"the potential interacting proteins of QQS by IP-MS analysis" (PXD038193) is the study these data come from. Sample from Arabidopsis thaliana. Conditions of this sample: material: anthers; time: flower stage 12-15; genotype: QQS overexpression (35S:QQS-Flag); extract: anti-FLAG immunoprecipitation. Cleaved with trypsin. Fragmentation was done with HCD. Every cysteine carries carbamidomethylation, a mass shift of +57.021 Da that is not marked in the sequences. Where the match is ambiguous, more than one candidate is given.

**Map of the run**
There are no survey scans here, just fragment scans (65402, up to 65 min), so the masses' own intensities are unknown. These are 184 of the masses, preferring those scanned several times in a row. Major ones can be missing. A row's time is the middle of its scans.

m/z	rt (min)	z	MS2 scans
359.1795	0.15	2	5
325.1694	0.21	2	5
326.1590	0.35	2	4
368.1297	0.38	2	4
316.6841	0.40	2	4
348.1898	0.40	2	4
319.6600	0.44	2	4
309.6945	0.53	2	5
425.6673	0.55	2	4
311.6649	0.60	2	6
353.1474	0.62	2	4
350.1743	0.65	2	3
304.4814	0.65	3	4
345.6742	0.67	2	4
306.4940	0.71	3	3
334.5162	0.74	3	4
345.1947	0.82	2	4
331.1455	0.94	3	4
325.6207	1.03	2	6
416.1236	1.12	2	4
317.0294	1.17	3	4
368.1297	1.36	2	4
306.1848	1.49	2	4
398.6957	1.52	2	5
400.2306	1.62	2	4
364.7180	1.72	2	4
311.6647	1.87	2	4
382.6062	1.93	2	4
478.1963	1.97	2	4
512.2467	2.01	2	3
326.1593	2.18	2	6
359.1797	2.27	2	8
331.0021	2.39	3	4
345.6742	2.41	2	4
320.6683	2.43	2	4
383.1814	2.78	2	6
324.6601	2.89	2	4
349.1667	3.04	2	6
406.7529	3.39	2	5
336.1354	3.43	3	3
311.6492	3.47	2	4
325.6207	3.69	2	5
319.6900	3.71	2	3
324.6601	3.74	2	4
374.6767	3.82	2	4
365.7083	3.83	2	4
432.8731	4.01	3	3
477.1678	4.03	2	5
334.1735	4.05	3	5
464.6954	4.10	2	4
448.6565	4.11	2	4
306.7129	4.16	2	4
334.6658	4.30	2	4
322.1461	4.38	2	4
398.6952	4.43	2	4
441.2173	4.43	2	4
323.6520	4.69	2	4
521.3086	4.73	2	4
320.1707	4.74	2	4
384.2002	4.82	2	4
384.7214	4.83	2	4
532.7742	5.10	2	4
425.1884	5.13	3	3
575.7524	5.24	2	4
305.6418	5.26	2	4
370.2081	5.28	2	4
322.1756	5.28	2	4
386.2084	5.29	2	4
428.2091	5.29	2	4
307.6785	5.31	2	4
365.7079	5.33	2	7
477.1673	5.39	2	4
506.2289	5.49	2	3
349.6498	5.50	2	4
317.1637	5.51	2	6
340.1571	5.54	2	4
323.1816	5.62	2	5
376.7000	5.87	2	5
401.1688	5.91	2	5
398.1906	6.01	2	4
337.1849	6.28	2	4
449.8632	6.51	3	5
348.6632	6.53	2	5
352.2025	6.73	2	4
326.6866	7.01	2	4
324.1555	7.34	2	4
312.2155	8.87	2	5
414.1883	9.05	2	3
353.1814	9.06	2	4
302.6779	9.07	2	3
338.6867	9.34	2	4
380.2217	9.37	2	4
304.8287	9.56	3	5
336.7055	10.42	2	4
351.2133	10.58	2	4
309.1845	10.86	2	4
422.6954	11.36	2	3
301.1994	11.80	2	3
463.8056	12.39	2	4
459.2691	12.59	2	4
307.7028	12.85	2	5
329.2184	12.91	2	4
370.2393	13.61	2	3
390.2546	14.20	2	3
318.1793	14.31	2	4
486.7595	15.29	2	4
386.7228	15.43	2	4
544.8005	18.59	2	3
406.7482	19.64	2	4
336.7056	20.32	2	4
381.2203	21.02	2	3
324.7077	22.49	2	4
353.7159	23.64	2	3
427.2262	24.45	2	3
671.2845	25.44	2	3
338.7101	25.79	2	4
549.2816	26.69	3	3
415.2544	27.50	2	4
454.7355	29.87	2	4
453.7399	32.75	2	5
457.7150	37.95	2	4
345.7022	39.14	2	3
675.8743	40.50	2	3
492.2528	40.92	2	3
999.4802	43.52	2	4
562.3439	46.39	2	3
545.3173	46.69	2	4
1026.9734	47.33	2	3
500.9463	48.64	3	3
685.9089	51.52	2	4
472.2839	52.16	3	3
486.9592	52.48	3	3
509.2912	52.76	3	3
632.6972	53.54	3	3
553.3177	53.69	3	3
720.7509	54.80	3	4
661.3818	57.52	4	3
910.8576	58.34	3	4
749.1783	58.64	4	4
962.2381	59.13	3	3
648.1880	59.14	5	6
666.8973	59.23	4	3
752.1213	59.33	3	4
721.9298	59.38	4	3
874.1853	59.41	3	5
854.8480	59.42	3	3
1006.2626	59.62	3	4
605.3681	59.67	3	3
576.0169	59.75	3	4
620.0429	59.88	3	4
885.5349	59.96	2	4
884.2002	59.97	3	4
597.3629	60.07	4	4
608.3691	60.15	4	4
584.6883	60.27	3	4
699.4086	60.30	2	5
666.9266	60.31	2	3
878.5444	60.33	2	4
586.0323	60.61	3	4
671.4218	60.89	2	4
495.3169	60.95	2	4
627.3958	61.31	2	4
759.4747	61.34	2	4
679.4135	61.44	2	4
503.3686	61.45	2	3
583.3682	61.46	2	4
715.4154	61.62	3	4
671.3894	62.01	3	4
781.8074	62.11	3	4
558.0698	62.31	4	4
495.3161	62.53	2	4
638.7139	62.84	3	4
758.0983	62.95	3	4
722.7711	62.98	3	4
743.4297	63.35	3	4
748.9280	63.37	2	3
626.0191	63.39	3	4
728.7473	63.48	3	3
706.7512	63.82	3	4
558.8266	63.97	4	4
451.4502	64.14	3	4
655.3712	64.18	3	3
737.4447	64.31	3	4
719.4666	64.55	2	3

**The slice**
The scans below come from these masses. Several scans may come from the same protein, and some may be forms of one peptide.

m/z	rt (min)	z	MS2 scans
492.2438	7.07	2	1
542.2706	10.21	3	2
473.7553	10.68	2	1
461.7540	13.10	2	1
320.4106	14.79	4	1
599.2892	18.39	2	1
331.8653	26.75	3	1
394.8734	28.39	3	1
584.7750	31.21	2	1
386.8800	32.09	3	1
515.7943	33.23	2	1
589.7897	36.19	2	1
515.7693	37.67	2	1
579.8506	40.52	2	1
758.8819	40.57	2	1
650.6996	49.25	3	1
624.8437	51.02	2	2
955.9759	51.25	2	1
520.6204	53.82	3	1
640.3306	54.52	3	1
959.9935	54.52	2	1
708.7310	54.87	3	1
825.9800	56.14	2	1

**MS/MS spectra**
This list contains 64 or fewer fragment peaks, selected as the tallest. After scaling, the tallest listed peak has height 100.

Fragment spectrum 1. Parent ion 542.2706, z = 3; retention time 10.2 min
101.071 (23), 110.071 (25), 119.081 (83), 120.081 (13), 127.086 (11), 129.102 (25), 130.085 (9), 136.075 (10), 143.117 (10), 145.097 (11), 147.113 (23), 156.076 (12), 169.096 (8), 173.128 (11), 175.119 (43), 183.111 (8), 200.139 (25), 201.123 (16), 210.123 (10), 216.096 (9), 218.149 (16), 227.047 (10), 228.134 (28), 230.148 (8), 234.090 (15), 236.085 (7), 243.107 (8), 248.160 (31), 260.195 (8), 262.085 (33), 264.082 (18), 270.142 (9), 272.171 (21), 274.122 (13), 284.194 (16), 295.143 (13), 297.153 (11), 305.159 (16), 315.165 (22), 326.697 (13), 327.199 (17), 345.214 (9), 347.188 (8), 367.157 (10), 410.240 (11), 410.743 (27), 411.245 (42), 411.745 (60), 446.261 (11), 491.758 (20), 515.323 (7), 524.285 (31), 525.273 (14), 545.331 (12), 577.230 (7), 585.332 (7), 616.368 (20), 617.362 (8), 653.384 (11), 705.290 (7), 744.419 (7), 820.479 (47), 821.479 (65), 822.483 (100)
Candidate peptides:
- EQHEAQASQAVVEAK | 0.90
Protein: Cns1/TTC4 wheel domain-containing protein (AN1_LOCUS454, A0A654E6Y2)
Labelled peaks:
mz,ion
147.113,y(1)+
218.149,y(2)+
347.188,y(3)+
446.261,y(4)+
545.331,y(5)+
616.368,y(6)+
744.419,y(7)+
129.102,y(1)-H2O+
130.085,y(1)-NH3+
200.139,y(2)-H2O+
201.123,y(2)-NH3+
577.230,b(5)-H2O+
705.290,b(6)-H2O+
101.071,imm. Q
110.071,imm. H

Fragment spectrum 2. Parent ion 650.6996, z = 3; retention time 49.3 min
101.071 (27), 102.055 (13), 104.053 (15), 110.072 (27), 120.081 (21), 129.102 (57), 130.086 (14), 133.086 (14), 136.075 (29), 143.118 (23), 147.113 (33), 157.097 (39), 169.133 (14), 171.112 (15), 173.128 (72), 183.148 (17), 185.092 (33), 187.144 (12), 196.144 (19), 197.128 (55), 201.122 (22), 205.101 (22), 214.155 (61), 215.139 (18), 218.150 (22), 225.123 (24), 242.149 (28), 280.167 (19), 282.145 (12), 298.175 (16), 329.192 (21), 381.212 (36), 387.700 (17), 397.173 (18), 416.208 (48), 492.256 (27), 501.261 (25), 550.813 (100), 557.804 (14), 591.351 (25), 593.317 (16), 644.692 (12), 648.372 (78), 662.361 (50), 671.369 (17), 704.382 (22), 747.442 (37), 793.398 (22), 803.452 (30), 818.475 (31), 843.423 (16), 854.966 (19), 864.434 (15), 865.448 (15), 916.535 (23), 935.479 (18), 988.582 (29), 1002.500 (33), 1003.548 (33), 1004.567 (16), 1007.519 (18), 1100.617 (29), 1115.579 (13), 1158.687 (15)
Candidate peptides:
- QLGDLAGHGIGLAVGPIYAK | 0.99
Protein: Peroxisomal fatty acid beta-oxidation multifunctional protein AIM1 (AIM1, Q9ZPI6)
Labelled peaks:
mz,ion
147.113,y(1)+
218.150,y(2)+
381.212,y(3)+
591.351,y(5)+
648.372,y(6)+
747.442,y(7)+
818.475,y(8)+
988.582,y(10)+
1158.687,y(12)+
854.966,y(18)++
242.149,b(2)+
129.102,y(1)-H2O+
130.086,y(1)-NH3+
201.122,y(2)-NH3+
225.123,b(2)-NH3+
282.145,b(3)-NH3+
397.173,b(4)-NH3+
387.700,b(8)-H2O++
416.208,b(9)-H2O++
1002.500,b(11)-NH3+
501.261,b(11)-H2O++
1115.579,b(12)-NH3+
557.804,b(12)-H2O++
593.317,b(13)-H2O++
671.369,b(15)-H2O++
101.071,a(1)+
214.155,a(2)+
644.692,prec-H2O+++
143.118,LG-CO internal
157.097,VG internal
171.112,LG internal
110.072,imm. H
136.075,imm. Y

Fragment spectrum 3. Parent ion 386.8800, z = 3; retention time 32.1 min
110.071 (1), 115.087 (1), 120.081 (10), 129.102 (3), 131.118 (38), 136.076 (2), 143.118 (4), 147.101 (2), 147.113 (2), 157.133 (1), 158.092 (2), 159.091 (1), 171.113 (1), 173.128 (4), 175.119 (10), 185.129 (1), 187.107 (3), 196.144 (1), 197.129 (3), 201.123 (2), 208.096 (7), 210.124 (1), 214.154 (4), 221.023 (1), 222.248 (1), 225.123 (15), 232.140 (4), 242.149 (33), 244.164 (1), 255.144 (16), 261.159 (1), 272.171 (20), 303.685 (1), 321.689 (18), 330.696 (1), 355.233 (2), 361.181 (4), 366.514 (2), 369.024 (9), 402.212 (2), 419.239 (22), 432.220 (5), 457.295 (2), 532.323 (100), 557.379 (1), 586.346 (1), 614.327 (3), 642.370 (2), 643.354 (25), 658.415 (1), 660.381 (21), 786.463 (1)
Candidate peptides:
- KWALDIAEGR | 0.90
Protein: Peroxisomal fatty acid beta-oxidation multifunctional protein AIM1 (AIM1, Q9ZPI6)
Labelled peaks:
mz,ion
175.119,y(1)+
232.140,y(2)+
361.181,y(3)+
432.220,y(4)+
158.092,b(2)++
614.327,b(5)+
159.091,imm. W

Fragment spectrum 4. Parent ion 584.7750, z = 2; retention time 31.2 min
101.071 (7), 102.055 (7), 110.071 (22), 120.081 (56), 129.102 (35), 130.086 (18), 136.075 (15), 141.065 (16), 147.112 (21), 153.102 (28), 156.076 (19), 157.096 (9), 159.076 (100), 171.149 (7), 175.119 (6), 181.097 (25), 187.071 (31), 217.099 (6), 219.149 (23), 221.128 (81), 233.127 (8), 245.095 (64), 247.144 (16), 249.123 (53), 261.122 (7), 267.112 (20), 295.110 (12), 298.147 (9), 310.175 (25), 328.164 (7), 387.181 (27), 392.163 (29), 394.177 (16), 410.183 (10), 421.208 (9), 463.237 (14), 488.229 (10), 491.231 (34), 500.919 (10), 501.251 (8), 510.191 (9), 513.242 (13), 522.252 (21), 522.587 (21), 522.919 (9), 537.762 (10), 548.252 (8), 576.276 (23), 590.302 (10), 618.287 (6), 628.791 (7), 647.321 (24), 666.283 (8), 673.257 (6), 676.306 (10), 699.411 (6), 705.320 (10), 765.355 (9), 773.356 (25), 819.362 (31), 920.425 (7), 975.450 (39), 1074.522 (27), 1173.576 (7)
Candidate peptides:
- TFFPYSQAAH | 0.99
Protein: Peroxisomal fatty acid beta-oxidation multifunctional protein AIM1 (AIM1, Q9ZPI6)
Labelled peaks:
mz,ion
156.076,y(1)+
298.147,y(3)+
513.242,y(5)+
676.306,y(6)+
773.356,y(7)+
387.181,y(7)++
920.425,y(8)+
249.123,b(2)+
221.128,a(2)+
618.287,PYSQAA internal
101.071,imm. Q
110.071,imm. H
120.081,imm. F
136.075,imm. Y

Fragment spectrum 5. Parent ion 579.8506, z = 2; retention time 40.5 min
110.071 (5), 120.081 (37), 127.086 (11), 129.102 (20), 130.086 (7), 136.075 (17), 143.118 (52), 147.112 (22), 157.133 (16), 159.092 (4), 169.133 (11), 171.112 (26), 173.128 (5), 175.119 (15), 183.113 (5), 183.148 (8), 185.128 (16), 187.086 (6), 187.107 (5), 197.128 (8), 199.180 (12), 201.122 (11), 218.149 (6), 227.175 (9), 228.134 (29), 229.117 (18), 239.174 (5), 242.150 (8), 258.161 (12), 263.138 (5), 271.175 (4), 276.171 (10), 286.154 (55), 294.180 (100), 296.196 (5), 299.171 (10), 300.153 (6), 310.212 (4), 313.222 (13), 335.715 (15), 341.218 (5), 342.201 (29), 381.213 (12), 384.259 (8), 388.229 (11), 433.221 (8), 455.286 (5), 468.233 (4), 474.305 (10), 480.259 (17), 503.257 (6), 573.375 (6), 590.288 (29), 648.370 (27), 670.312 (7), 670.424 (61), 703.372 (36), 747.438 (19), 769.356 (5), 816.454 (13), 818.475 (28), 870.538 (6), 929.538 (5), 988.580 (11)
Relative to scan 2, this peptide measures about 791.39 Da lighter. Recurring here: that scan's y(1)+, y(2)+, y(3)+, y(6)+, y(7)+, y(8)+ and y(10)+.
Candidate peptides:
- GIGLAVGPIYAK | 0.99
Protein: Peroxisomal fatty acid beta-oxidation multifunctional protein AIM1 (AIM1, Q9ZPI6)
Labelled peaks:
mz,ion
147.112,y(1)+
218.149,y(2)+
381.213,y(3)+
648.370,y(6)+
747.438,y(7)+
818.475,y(8)+
988.580,y(10)+
171.112,b(2)+
228.134,b(3)+
341.218,b(4)+
129.102,y(1)-H2O+
130.086,y(1)-NH3+
201.122,y(2)-NH3+
143.118,a(2)+
313.222,a(4)+
242.150,GLA internal
136.075,imm. Y

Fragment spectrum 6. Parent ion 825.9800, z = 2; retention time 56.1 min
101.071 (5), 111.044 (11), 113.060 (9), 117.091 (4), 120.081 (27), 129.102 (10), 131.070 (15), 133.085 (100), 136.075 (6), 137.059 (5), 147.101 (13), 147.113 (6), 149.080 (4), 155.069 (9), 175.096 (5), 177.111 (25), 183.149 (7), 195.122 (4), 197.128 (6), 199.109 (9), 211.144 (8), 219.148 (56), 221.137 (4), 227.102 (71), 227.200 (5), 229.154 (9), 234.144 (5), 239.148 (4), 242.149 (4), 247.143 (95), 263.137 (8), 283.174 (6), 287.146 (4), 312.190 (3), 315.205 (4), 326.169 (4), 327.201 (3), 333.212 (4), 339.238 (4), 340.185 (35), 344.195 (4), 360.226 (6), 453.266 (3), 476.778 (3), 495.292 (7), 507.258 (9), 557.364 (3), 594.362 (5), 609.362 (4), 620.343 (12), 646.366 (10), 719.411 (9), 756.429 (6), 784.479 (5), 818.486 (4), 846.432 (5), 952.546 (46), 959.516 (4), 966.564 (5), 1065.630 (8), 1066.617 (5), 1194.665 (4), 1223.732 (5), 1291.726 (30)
Candidate peptides:
- FVIPEIPVFYIVSK | 0.99
Protein: Cns1/TTC4 wheel domain-containing protein (AN1_LOCUS454, A0A654E6Y2)
Labelled peaks:
mz,ion
147.113,y(1)+
234.144,y(2)+
333.212,y(3)+
609.362,y(5)+
756.429,y(6)+
952.546,y(8)+
476.778,y(8)++
1065.630,y(9)+
1194.665,y(10)+
1291.726,y(11)+
646.366,y(11)++
247.143,b(2)+
360.226,b(3)+
129.102,y(1)-H2O+
315.205,y(3)-H2O+
219.148,a(2)+
340.185,IPE internal
344.195,PVF internal
453.266,IPEI internal
507.258,PVFY internal
620.343,PVFYI internal
719.411,PVFYIV internal
120.081,imm. F
136.075,imm. Y

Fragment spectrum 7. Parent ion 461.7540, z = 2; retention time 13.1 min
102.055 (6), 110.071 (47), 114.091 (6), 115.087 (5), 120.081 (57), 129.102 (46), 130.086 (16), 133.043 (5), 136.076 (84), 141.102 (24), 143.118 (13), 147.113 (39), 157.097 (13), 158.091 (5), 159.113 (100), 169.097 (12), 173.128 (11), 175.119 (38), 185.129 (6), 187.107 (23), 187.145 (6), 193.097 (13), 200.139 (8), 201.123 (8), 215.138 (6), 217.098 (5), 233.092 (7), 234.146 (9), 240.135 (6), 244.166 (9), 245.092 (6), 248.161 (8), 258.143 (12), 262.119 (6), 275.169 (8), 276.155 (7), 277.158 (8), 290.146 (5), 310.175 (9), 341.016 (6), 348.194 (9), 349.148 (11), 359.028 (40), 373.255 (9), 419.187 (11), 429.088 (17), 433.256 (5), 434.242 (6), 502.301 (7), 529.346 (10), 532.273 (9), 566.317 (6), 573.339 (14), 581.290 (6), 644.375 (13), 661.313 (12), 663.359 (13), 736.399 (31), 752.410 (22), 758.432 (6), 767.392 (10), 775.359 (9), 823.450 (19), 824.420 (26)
Candidate peptides:
- SVYANIQK | 0.98
Protein: Calcium-transporting ATPase 8, plasma membrane-type (ACA8, Q9LF79) (or a close relative)
Labelled peaks:
mz,ion
147.113,y(1)+
275.169,y(2)+
502.301,y(4)+
573.339,y(5)+
736.399,y(6)+
187.107,b(2)+
129.102,y(1)-H2O+
130.086,y(1)-NH3+
258.143,y(2)-NH3+
169.097,b(2)-H2O+
159.113,a(2)+
349.148,YAN internal
136.076,imm. Y

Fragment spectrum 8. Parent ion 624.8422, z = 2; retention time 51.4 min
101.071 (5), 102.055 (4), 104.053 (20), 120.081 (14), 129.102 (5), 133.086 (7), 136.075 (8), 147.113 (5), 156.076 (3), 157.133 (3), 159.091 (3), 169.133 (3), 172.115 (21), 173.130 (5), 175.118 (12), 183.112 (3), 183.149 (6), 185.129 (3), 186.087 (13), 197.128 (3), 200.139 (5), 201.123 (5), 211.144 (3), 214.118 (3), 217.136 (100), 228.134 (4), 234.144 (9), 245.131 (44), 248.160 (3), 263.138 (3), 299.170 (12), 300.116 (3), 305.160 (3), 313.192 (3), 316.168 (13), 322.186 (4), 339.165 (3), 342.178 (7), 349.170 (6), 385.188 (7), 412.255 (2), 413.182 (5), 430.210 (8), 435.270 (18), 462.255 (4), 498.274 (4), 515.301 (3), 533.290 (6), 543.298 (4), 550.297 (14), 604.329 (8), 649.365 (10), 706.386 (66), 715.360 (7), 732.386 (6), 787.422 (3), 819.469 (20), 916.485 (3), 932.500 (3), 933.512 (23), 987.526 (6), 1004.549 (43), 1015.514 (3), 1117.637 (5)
Candidate peptides:
- MLANLGVDLFR | 0.99
Protein: Peroxisomal fatty acid beta-oxidation multifunctional protein AIM1 (AIM1, Q9ZPI6)
Labelled peaks:
mz,ion
175.118,y(1)+
322.186,y(2)+
435.270,y(3)+
550.297,y(4)+
649.365,y(5)+
706.386,y(6)+
819.469,y(7)+
933.512,y(8)+
1004.549,y(9)+
1117.637,y(10)+
245.131,b(2)+
316.168,b(3)+
430.210,b(4)+
543.298,b(5)+
305.160,y(2)-NH3+
916.485,y(8)-NH3+
987.526,y(9)-NH3+
413.182,b(4)-NH3+
217.136,a(2)+
515.301,a(5)+
157.133,LA-CO internal
185.129,LA internal
186.087,AN internal
200.139,NL-CO internal
228.134,NL internal
299.170,LAN internal
412.255,LANL internal
104.053,imm. M
120.081,imm. F

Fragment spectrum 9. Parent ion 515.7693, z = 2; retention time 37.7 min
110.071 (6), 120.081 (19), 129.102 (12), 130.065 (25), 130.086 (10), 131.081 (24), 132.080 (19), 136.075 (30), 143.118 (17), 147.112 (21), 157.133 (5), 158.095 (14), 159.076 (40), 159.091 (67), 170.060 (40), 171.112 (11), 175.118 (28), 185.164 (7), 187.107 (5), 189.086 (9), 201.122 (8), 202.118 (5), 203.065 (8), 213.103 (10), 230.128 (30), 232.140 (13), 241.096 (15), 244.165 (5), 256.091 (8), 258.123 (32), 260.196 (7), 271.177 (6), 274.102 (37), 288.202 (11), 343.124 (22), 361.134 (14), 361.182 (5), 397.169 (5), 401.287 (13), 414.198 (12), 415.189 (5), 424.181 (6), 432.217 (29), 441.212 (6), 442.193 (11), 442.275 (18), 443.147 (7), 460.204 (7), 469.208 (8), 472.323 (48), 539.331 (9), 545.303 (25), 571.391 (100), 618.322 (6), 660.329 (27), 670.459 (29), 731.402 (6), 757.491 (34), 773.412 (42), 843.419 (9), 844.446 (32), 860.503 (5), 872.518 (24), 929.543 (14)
Against scan 3, this peptide measures about 128.09 Da lighter. Recurring here: that scan's y(1)+, y(2)+, y(3)+ and y(4)+.
Candidate peptides:
- WALDIAEGR | 0.99
Protein: Peroxisomal fatty acid beta-oxidation multifunctional protein AIM1 (AIM1, Q9ZPI6)
Labelled peaks:
mz,ion
175.118,y(1)+
232.140,y(2)+
361.182,y(3)+
432.217,y(4)+
545.303,y(5)+
660.329,y(6)+
773.412,y(7)+
844.446,y(8)+
258.123,b(2)+
415.189,y(4)-NH3+
230.128,a(2)+
159.091,imm. W
Likely co-fragmented peptide: TGDSVVALLR (2+), giving b(2)+ 159.076, b(3)+ 274.102, y(2)+ 288.202, b(4)+ 361.134, y(3)+ 401.287, b(5)+ 460.204, y(4)+ 472.323, y(5)+ 571.391, y(6)+ 670.459, y(7)+ 757.491, y(8)+ 872.518, y(9)+ 929.543

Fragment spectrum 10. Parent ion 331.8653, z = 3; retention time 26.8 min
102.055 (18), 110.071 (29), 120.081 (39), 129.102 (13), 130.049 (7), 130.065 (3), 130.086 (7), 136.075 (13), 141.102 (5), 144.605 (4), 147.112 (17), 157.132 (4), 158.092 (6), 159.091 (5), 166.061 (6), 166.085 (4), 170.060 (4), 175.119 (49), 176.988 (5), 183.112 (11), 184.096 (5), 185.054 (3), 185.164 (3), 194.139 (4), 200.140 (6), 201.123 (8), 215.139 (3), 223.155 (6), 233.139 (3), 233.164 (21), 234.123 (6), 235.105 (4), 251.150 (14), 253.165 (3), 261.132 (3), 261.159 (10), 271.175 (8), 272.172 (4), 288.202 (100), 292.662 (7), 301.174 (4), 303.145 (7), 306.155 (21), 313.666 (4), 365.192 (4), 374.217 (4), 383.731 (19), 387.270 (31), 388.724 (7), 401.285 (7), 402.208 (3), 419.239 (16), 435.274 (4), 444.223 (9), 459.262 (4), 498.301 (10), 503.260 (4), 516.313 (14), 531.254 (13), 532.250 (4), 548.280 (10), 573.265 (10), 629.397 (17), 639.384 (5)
Candidate peptides:
- NIHLEVLR | 0.99
Protein: Calcium-transporting ATPase 8, plasma membrane-type (ACA8, Q9LF79)
Labelled peaks:
mz,ion
175.119,y(1)+
288.202,y(2)+
144.605,y(2)++
387.270,y(3)+
194.139,y(3)++
516.313,y(4)+
629.397,y(5)+
383.731,y(6)++
365.192,b(3)+
158.092,y(1)-NH3+
271.175,y(2)-NH3+
498.301,y(4)-H2O+
200.140,a(2)+
223.155,IH-CO internal
251.150,IH internal
102.055,imm. E
110.071,imm. H

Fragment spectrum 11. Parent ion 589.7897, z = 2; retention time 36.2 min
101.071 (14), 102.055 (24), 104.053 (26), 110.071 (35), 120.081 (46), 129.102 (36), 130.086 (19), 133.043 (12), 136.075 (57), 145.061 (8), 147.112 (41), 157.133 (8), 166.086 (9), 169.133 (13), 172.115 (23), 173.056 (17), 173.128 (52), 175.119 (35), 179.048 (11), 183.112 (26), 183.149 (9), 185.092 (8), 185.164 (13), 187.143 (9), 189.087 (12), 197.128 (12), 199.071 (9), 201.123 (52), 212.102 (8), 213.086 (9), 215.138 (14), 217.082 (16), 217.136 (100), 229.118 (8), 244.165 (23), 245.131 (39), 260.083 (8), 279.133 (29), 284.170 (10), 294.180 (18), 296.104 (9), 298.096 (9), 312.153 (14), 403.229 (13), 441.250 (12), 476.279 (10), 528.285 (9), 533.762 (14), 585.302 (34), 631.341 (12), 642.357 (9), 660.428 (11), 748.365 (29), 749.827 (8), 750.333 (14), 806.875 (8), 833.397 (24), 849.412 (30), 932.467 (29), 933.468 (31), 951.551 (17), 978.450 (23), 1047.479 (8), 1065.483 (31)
Candidate peptides:
- LSETYGSFFK | 0.99
Protein: Peroxisomal fatty acid beta-oxidation multifunctional protein AIM1 (AIM1, Q9ZPI6)
Labelled peaks:
mz,ion
147.112,y(1)+
294.180,y(2)+
441.250,y(3)+
528.285,y(4)+
585.302,y(5)+
748.365,y(6)+
849.412,y(7)+
978.450,y(8)+
1065.483,y(9)+
201.123,b(2)+
129.102,y(1)-H2O+
130.086,y(1)-NH3+
1047.479,y(9)-H2O+
183.112,b(2)-H2O+
312.153,b(3)-H2O+
173.128,a(2)+
102.055,imm. E
120.081,imm. F
136.075,imm. Y

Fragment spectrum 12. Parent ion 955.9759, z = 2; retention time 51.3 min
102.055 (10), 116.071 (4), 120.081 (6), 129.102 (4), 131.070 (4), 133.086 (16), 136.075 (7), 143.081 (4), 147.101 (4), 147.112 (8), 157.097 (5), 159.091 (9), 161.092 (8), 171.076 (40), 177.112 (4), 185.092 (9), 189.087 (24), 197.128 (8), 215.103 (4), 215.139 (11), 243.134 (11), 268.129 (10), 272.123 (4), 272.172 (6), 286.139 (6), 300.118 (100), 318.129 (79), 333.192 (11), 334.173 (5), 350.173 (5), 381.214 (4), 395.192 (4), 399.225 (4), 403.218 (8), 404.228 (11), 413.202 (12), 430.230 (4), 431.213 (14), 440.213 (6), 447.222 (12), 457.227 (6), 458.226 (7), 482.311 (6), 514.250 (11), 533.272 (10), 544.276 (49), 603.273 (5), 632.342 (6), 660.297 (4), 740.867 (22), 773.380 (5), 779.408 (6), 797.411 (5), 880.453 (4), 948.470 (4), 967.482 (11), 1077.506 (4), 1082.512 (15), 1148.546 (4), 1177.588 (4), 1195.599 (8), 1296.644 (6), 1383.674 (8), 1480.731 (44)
Candidate peptides:
- DVIELYYEASSGTPLPR selected as M+1 | 0.25
- TRYSSSVSVLDCRSHR selected as M+1 | 0.20
- something else | 0.55
The fragments do not clearly separate these candidates.
Protein: Cns1/TTC4 wheel domain-containing protein (AN1_LOCUS454, A0A654E6Y2), if the peptide is right
Labelled peaks (first sequence):
mz,ion
272.172,y(2)+
482.311,y(4)+
1177.588,y(11)+
215.103,b(2)+
457.227,b(4)+
797.411,y(8)-NH3+
102.055,imm. E
136.075,imm. Y

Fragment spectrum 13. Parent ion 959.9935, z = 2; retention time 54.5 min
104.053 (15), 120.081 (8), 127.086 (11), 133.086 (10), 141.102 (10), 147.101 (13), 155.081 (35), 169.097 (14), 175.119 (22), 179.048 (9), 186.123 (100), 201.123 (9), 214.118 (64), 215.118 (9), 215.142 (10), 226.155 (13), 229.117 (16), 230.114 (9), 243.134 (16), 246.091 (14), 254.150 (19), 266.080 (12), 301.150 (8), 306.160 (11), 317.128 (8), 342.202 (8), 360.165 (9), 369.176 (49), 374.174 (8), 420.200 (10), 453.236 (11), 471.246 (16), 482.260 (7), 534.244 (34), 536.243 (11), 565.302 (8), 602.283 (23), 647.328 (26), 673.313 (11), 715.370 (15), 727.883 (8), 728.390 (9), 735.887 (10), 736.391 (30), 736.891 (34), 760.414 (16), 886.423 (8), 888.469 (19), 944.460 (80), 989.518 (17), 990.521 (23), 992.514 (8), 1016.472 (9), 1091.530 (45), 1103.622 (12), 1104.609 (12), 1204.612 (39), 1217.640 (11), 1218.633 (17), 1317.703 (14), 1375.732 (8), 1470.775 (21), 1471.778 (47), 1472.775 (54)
Candidate peptides:
- EIVEMILFPVVNEACR | 0.98
Protein: Peroxisomal fatty acid beta-oxidation multifunctional protein AIM1 (AIM1, Q9ZPI6)
Labelled peaks:
mz,ion
175.119,y(1)+
944.460,y(8)+
1091.530,y(9)+
1204.612,y(10)+
1317.703,y(11)+
243.134,b(2)+
342.202,b(3)+
471.246,b(4)+
602.283,b(5)+
715.370,b(6)+
453.236,b(4)-H2O+
215.142,a(2)+
374.174,EMI internal
104.053,imm. M
120.081,imm. F

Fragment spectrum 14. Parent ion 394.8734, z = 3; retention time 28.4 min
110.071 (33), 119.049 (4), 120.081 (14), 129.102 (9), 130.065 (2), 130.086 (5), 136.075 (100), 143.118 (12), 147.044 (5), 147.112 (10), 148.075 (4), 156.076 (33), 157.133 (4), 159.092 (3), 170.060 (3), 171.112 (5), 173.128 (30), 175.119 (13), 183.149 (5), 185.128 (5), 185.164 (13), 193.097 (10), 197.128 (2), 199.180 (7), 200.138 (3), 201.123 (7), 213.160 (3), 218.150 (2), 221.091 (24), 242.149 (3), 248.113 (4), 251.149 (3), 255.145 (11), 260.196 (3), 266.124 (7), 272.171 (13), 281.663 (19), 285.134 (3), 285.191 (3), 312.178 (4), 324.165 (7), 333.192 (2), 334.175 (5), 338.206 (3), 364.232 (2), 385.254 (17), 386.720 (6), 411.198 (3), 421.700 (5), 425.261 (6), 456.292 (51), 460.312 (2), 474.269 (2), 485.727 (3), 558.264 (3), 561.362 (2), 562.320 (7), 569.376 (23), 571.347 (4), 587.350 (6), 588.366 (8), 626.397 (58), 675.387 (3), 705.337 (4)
Candidate peptides:
- IVGAHFFSPAH | 0.90
Protein: Peroxisomal fatty acid beta-oxidation multifunctional protein AIM1 (AIM1, Q9ZPI6) (or a close relative)
Labelled peaks:
mz,ion
156.076,y(1)+
324.165,y(3)+
411.198,y(4)+
558.264,y(5)+
705.337,y(6)+
421.700,y(7)++
485.727,y(9)++
213.160,b(2)+
185.164,a(2)+
110.071,imm. H
120.081,imm. F

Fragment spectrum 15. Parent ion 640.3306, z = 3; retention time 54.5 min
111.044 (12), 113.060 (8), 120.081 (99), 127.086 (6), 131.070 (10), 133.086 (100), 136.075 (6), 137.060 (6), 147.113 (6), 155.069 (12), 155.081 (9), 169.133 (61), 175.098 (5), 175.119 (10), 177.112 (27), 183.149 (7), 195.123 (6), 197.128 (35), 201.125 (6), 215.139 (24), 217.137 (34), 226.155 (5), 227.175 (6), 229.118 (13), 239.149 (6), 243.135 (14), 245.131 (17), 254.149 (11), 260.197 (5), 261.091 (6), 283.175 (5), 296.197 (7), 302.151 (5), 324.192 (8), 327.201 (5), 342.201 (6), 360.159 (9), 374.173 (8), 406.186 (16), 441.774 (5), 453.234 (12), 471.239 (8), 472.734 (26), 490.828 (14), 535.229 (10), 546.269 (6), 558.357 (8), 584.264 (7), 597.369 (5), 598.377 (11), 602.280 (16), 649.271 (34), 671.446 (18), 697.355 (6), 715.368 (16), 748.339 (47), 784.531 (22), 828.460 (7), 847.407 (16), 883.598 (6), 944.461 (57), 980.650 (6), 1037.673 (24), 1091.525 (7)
The same neutral mass as scan 13, at another charge and at about the same time. The peaks in common include that scan's b(2)+, b(3)+, b(4)+, b(5)+, b(6)+, y(1)+, y(8)+ and y(9)+.
Candidate peptides:
- EIVEMILFPVVNEACR | 0.99
Protein: Peroxisomal fatty acid beta-oxidation multifunctional protein AIM1 (AIM1, Q9ZPI6)
Labelled peaks:
mz,ion
175.119,y(1)+
406.186,y(3)+
535.229,y(4)+
649.271,y(5)+
748.339,y(6)+
847.407,y(7)+
944.461,y(8)+
472.734,y(8)++
1091.525,y(9)+
546.269,y(9)++
243.135,b(2)+
342.201,b(3)+
471.239,b(4)+
602.280,b(5)+
715.368,b(6)+
828.460,b(7)+
324.192,b(3)-H2O+
453.234,b(4)-H2O+
697.355,b(6)-H2O+
215.139,a(2)+
169.133,PV-CO internal
197.128,PV internal
201.125,VE-CO internal
217.137,MI-CO internal
227.175,IL internal
229.118,VE internal
245.131,MI internal
261.091,EM internal
296.197,PVV internal
360.159,VEM internal
374.173,EMI internal
120.081,imm. F

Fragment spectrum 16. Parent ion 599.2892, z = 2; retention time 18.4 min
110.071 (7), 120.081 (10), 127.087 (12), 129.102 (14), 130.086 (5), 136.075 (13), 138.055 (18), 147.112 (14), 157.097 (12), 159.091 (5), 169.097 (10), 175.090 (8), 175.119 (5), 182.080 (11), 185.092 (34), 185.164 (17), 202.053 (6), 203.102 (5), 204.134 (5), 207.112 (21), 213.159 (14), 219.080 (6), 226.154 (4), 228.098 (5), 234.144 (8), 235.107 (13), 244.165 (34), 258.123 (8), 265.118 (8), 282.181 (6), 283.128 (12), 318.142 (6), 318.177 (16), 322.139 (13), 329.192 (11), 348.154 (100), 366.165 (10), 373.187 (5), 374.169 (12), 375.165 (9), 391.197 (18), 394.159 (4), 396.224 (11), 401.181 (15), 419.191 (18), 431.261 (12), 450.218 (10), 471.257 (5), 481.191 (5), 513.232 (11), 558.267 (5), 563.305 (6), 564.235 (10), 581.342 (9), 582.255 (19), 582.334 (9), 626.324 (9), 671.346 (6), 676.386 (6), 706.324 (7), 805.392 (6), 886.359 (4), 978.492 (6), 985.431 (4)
Candidate peptides:
- AM(ox)NGMLLSESK selected as M+1 | 0.90
Protein: Peroxisomal fatty acid beta-oxidation multifunctional protein AIM1 (AIM1, Q9ZPI6)
Labelled peaks:
mz,ion
147.112,y(1)+
234.144,y(2)+
450.218,y(4)+
563.305,y(5)+
676.386,y(6)+
978.492,y(9)+
219.080,b(2)+
129.102,y(1)-H2O+
130.086,y(1)-NH3+

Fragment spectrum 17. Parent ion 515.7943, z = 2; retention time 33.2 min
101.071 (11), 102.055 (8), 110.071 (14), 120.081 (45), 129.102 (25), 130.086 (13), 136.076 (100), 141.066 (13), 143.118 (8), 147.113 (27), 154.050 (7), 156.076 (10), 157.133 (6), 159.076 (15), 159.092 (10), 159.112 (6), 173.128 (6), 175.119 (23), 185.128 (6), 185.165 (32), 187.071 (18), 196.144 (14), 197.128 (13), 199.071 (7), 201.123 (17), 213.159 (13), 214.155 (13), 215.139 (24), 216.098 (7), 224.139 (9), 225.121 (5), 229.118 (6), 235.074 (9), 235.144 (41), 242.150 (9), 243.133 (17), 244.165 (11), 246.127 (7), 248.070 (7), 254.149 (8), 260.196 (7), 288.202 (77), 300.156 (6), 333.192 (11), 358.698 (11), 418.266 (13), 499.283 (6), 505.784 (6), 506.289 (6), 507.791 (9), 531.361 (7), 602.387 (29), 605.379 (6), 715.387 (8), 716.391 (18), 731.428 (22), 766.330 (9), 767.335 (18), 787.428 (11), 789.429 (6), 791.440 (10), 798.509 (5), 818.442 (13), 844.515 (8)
Candidate peptides:
- ADLEAISALK | 0.99
Protein: Cns1/TTC4 wheel domain-containing protein (AN1_LOCUS454, A0A654E6Y2)
Labelled peaks:
mz,ion
147.113,y(1)+
260.196,y(2)+
418.266,y(4)+
602.387,y(6)+
731.428,y(7)+
844.515,y(8)+
187.071,b(2)+
300.156,b(3)+
129.102,y(1)-H2O+
130.086,y(1)-NH3+
159.076,a(2)+
102.055,imm. E

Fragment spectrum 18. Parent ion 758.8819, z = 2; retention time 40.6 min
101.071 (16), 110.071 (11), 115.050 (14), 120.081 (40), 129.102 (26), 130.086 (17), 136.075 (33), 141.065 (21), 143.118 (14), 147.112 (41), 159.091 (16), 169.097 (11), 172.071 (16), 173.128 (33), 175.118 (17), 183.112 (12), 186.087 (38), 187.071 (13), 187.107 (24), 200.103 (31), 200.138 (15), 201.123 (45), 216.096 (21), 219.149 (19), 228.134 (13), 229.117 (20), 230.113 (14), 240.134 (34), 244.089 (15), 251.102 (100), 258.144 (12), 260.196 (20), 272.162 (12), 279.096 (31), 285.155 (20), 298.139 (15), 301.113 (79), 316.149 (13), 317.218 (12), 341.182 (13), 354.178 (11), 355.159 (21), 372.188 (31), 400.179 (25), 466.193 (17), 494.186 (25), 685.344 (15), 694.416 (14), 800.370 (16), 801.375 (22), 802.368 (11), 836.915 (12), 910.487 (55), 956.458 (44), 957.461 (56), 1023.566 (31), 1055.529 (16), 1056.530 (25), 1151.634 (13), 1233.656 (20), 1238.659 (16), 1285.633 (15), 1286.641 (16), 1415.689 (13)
Candidate peptides:
- DYSGAISETGYILK | 0.99
Protein: DnaJ protein P58IPK homolog (P58IPK, Q9LYW9)
Labelled peaks:
mz,ion
147.112,y(1)+
260.196,y(2)+
694.416,y(6)+
910.487,y(8)+
1023.566,y(9)+
1151.634,y(11)+
1238.659,y(12)+
279.096,b(2)+
494.186,b(5)+
129.102,y(1)-H2O+
130.086,y(1)-NH3+
251.102,a(2)+
466.193,a(5)+
216.096,SGA internal
272.162,AIS internal
136.075,imm. Y

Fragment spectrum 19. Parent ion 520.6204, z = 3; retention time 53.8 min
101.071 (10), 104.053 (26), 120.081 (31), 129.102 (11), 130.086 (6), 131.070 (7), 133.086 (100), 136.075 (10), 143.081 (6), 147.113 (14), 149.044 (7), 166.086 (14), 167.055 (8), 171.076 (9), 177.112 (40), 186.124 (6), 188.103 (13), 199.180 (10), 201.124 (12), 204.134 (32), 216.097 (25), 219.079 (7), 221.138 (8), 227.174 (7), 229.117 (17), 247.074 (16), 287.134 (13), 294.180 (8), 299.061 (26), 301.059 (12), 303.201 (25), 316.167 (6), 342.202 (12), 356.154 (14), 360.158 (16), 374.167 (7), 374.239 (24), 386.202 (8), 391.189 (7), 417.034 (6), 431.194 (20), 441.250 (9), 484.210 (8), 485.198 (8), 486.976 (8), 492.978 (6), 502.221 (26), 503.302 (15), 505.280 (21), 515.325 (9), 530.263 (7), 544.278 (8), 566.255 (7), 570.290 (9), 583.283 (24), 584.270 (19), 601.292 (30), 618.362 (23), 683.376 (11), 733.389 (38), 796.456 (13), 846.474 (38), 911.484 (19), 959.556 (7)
Candidate peptides:
- NTSAQVILDLMAVGK | 0.99
Protein: Peroxisomal fatty acid beta-oxidation multifunctional protein AIM1 (AIM1, Q9ZPI6)
Labelled peaks:
mz,ion
147.113,y(1)+
204.134,y(2)+
303.201,y(3)+
374.239,y(4)+
505.280,y(5)+
618.362,y(6)+
733.389,y(7)+
846.474,y(8)+
959.556,y(9)+
216.097,b(2)+
374.167,b(4)+
502.221,b(5)+
601.292,b(6)+
129.102,y(1)-H2O+
130.086,y(1)-NH3+
186.124,y(2)-H2O+
356.154,b(4)-H2O+
484.210,b(5)-H2O+
485.198,b(5)-NH3+
583.283,b(6)-H2O+
584.270,b(6)-NH3+
188.103,a(2)+
199.180,IL-CO internal
201.124,LD-CO internal
227.174,IL internal
229.117,LD internal
287.134,SAQ internal
316.167,LMA internal
342.202,ILD internal
360.158,DLM internal
386.202,SAQV internal
431.194,DLMA internal
101.071,imm. Q
104.053,imm. M

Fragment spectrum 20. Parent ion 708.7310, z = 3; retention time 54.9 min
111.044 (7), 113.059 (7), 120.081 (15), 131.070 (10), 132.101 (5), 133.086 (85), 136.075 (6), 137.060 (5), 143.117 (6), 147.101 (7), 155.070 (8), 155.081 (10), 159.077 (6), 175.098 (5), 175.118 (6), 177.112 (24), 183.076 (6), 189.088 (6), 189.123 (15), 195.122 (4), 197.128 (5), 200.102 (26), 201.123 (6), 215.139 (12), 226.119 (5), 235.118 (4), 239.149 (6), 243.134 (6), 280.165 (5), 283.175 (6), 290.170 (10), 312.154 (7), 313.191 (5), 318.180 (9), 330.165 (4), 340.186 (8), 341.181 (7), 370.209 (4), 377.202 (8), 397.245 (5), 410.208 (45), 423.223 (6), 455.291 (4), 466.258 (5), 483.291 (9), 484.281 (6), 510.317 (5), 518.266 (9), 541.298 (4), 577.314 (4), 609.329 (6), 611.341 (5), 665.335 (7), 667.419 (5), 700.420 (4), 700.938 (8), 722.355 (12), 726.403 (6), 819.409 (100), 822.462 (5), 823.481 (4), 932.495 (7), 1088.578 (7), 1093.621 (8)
Candidate peptides:
- AQLGLPELTLGVIPGFGGTQR | 0.99
Protein: Peroxisomal fatty acid beta-oxidation multifunctional protein AIM1 (AIM1, Q9ZPI6)
Labelled peaks:
mz,ion
175.118,y(1)+
518.266,y(5)+
665.335,y(6)+
722.355,y(7)+
819.409,y(8)+
410.208,y(8)++
932.495,y(9)+
1088.578,y(11)+
200.102,b(2)+
370.209,b(4)+
483.291,b(5)+
822.462,b(8)+
1093.621,b(11)+
183.076,b(2)-NH3+
155.081,PG internal
159.077,GT internal
197.128,LT-H2O internal
215.139,LT internal
243.134,EL internal
340.186,LPE internal
611.341,PELTLG internal
120.081,imm. F

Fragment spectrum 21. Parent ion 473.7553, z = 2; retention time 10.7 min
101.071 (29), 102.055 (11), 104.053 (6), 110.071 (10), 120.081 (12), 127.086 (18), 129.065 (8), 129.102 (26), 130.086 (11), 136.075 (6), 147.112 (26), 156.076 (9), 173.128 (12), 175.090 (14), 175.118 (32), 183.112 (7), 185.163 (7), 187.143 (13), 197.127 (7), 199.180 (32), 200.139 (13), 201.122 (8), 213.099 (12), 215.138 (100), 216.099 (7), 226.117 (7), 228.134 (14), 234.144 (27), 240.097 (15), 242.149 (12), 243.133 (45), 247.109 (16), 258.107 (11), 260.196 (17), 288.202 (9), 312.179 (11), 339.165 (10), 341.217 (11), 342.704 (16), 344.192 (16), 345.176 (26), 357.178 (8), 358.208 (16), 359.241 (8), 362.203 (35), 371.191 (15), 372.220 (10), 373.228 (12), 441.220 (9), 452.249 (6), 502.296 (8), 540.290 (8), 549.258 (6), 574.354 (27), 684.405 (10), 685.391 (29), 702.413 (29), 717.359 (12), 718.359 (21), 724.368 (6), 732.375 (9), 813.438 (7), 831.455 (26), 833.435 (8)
Candidate peptides:
- LTNIM(ox)PGGK | 0.98
Protein: Peroxisomal fatty acid beta-oxidation multifunctional protein AIM1 (AIM1, Q9ZPI6)
Labelled peaks:
mz,ion
147.112,y(1)+
358.208,y(4)+
732.375,y(7)+
215.138,b(2)+
129.102,y(1)-H2O+
130.086,y(1)-NH3+
197.127,b(2)-H2O+
187.143,a(2)+
104.053,imm. M

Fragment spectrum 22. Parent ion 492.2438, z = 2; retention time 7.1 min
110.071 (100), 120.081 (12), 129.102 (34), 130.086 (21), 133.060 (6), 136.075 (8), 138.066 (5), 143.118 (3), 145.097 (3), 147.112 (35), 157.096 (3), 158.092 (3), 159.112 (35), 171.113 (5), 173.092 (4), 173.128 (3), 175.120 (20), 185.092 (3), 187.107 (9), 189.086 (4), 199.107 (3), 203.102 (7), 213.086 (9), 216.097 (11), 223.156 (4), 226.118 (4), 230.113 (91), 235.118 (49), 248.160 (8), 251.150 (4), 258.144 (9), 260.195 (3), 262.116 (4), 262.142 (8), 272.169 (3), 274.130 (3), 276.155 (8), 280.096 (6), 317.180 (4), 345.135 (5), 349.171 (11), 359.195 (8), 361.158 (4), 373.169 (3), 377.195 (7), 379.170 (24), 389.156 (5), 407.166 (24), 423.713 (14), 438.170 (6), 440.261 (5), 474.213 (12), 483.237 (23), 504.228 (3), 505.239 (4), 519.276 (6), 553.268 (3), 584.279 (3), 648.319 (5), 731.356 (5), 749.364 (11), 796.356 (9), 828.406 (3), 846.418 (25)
Candidate peptides:
- HPTEGISDK | 0.99
Protein: mRNA guanylyltransferase (At3g09100, F4IYM6)
Labelled peaks:
mz,ion
147.112,y(1)+
262.142,y(2)+
349.171,y(3)+
519.276,y(5)+
648.319,y(6)+
749.364,y(7)+
846.418,y(8)+
423.713,y(8)++
235.118,b(2)+
129.102,y(1)-H2O+
130.086,y(1)-NH3+
731.356,y(7)-H2O+
828.406,y(8)-H2O+
483.237,prec-H2O++
143.118,GI-CO internal
171.113,GI internal
199.107,PT internal
258.144,GIS internal
373.169,GISD internal
110.071,imm. H

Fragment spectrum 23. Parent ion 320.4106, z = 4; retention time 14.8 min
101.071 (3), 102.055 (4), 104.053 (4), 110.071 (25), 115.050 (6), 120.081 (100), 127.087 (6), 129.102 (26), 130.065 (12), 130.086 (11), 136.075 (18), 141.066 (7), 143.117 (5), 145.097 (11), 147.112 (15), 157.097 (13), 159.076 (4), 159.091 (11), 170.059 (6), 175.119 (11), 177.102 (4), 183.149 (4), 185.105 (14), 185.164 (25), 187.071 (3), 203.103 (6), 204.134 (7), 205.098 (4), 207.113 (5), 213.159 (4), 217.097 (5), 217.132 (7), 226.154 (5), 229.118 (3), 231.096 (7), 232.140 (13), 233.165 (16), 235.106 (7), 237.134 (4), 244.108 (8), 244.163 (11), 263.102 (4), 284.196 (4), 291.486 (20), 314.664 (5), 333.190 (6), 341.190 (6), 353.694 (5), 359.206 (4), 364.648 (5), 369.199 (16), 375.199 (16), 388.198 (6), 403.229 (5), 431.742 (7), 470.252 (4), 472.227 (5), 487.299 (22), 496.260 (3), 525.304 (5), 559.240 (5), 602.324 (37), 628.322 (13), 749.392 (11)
Candidate peptides:
- TADGEVHVHWK | 0.90
Protein: Calcium-transporting ATPase 8, plasma membrane-type (ACA8, Q9LF79)
Labelled peaks:
mz,ion
147.112,y(1)+
333.190,y(2)+
470.252,y(3)+
353.694,y(5)++
403.229,y(6)++
496.260,y(8)++
129.102,y(1)-H2O+
130.086,y(1)-NH3+
145.097,a(2)+
102.055,imm. E
110.071,imm. H
159.091,imm. W

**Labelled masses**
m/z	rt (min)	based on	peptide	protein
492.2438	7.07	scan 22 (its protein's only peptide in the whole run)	HPTEGISDK	mRNA guanylyltransferase (F4IYM6) (rests on one peptide)
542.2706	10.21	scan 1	EQHEAQASQAVVEAK	Cns1/TTC4 wheel domain-containing protein (A0A654E6Y2)
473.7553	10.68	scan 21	LTNIM(ox)PGGK	AIM1
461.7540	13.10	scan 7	SVYANIQK	ACA8 (or a close relative)
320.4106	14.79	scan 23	TADGEVHVHWK	ACA8
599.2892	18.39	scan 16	AM(ox)NGMLLSESK selected as M+1	AIM1
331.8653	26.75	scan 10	NIHLEVLR	ACA8
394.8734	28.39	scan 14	IVGAHFFSPAH	AIM1 (or a close relative)
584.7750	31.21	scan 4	TFFPYSQAAH	AIM1
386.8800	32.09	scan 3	KWALDIAEGR	AIM1
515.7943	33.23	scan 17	ADLEAISALK	Cns1/TTC4 wheel domain-containing protein (A0A654E6Y2)
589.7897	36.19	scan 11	LSETYGSFFK	AIM1
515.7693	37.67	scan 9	WALDIAEGR	AIM1
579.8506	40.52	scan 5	GIGLAVGPIYAK	AIM1
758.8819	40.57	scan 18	DYSGAISETGYILK	P58IPK
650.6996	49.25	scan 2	QLGDLAGHGIGLAVGPIYAK	AIM1
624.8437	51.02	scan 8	MLANLGVDLFR	AIM1
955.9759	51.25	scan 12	DVIELYYEASSGTPLPR selected as M+1 (only a guess)	Cns1/TTC4 wheel domain-containing protein (A0A654E6Y2), if the peptide is right
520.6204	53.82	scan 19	NTSAQVILDLMAVGK	AIM1
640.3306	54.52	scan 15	EIVEMILFPVVNEACR	AIM1
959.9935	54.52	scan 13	EIVEMILFPVVNEACR	AIM1
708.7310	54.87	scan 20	AQLGLPELTLGVIPGFGGTQR	AIM1
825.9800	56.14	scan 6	FVIPEIPVFYIVSK	Cns1/TTC4 wheel domain-containing protein (A0A654E6Y2)

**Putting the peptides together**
- Scans 1, 6 and 17: 3 peptides of Cns1/TTC4 wheel domain-containing protein (AN1_LOCUS454, A0A654E6Y2). These scans cover residues 18-27, 156-170 and 326-339 of its 356 residues. Scan 12 may belong here too.
- Scans 2, 3, 4, 5, 8, 9, 11, 13, 14, 15, 16, 19, 20 and 21: 13 peptides of Peroxisomal fatty acid beta-oxidation multifunctional protein AIM1 (AIM1, Q9ZPI6). These scans cover residues 130-150, 196-205, 442-452, 464-478, 498-518, 534-553, 607-615, 623-638, 687-696 and 705-715 of its 721 residues. 1 of the peptides could also come from a close relative.
- Scans 7, 10 and 23: 3 peptides of Calcium-transporting ATPase 8, plasma membrane-type (ACA8, Q9LF79). These scans cover residues 255-262, 588-598 and 835-842 of its 1074 residues. 1 of the peptides could also come from a close relative.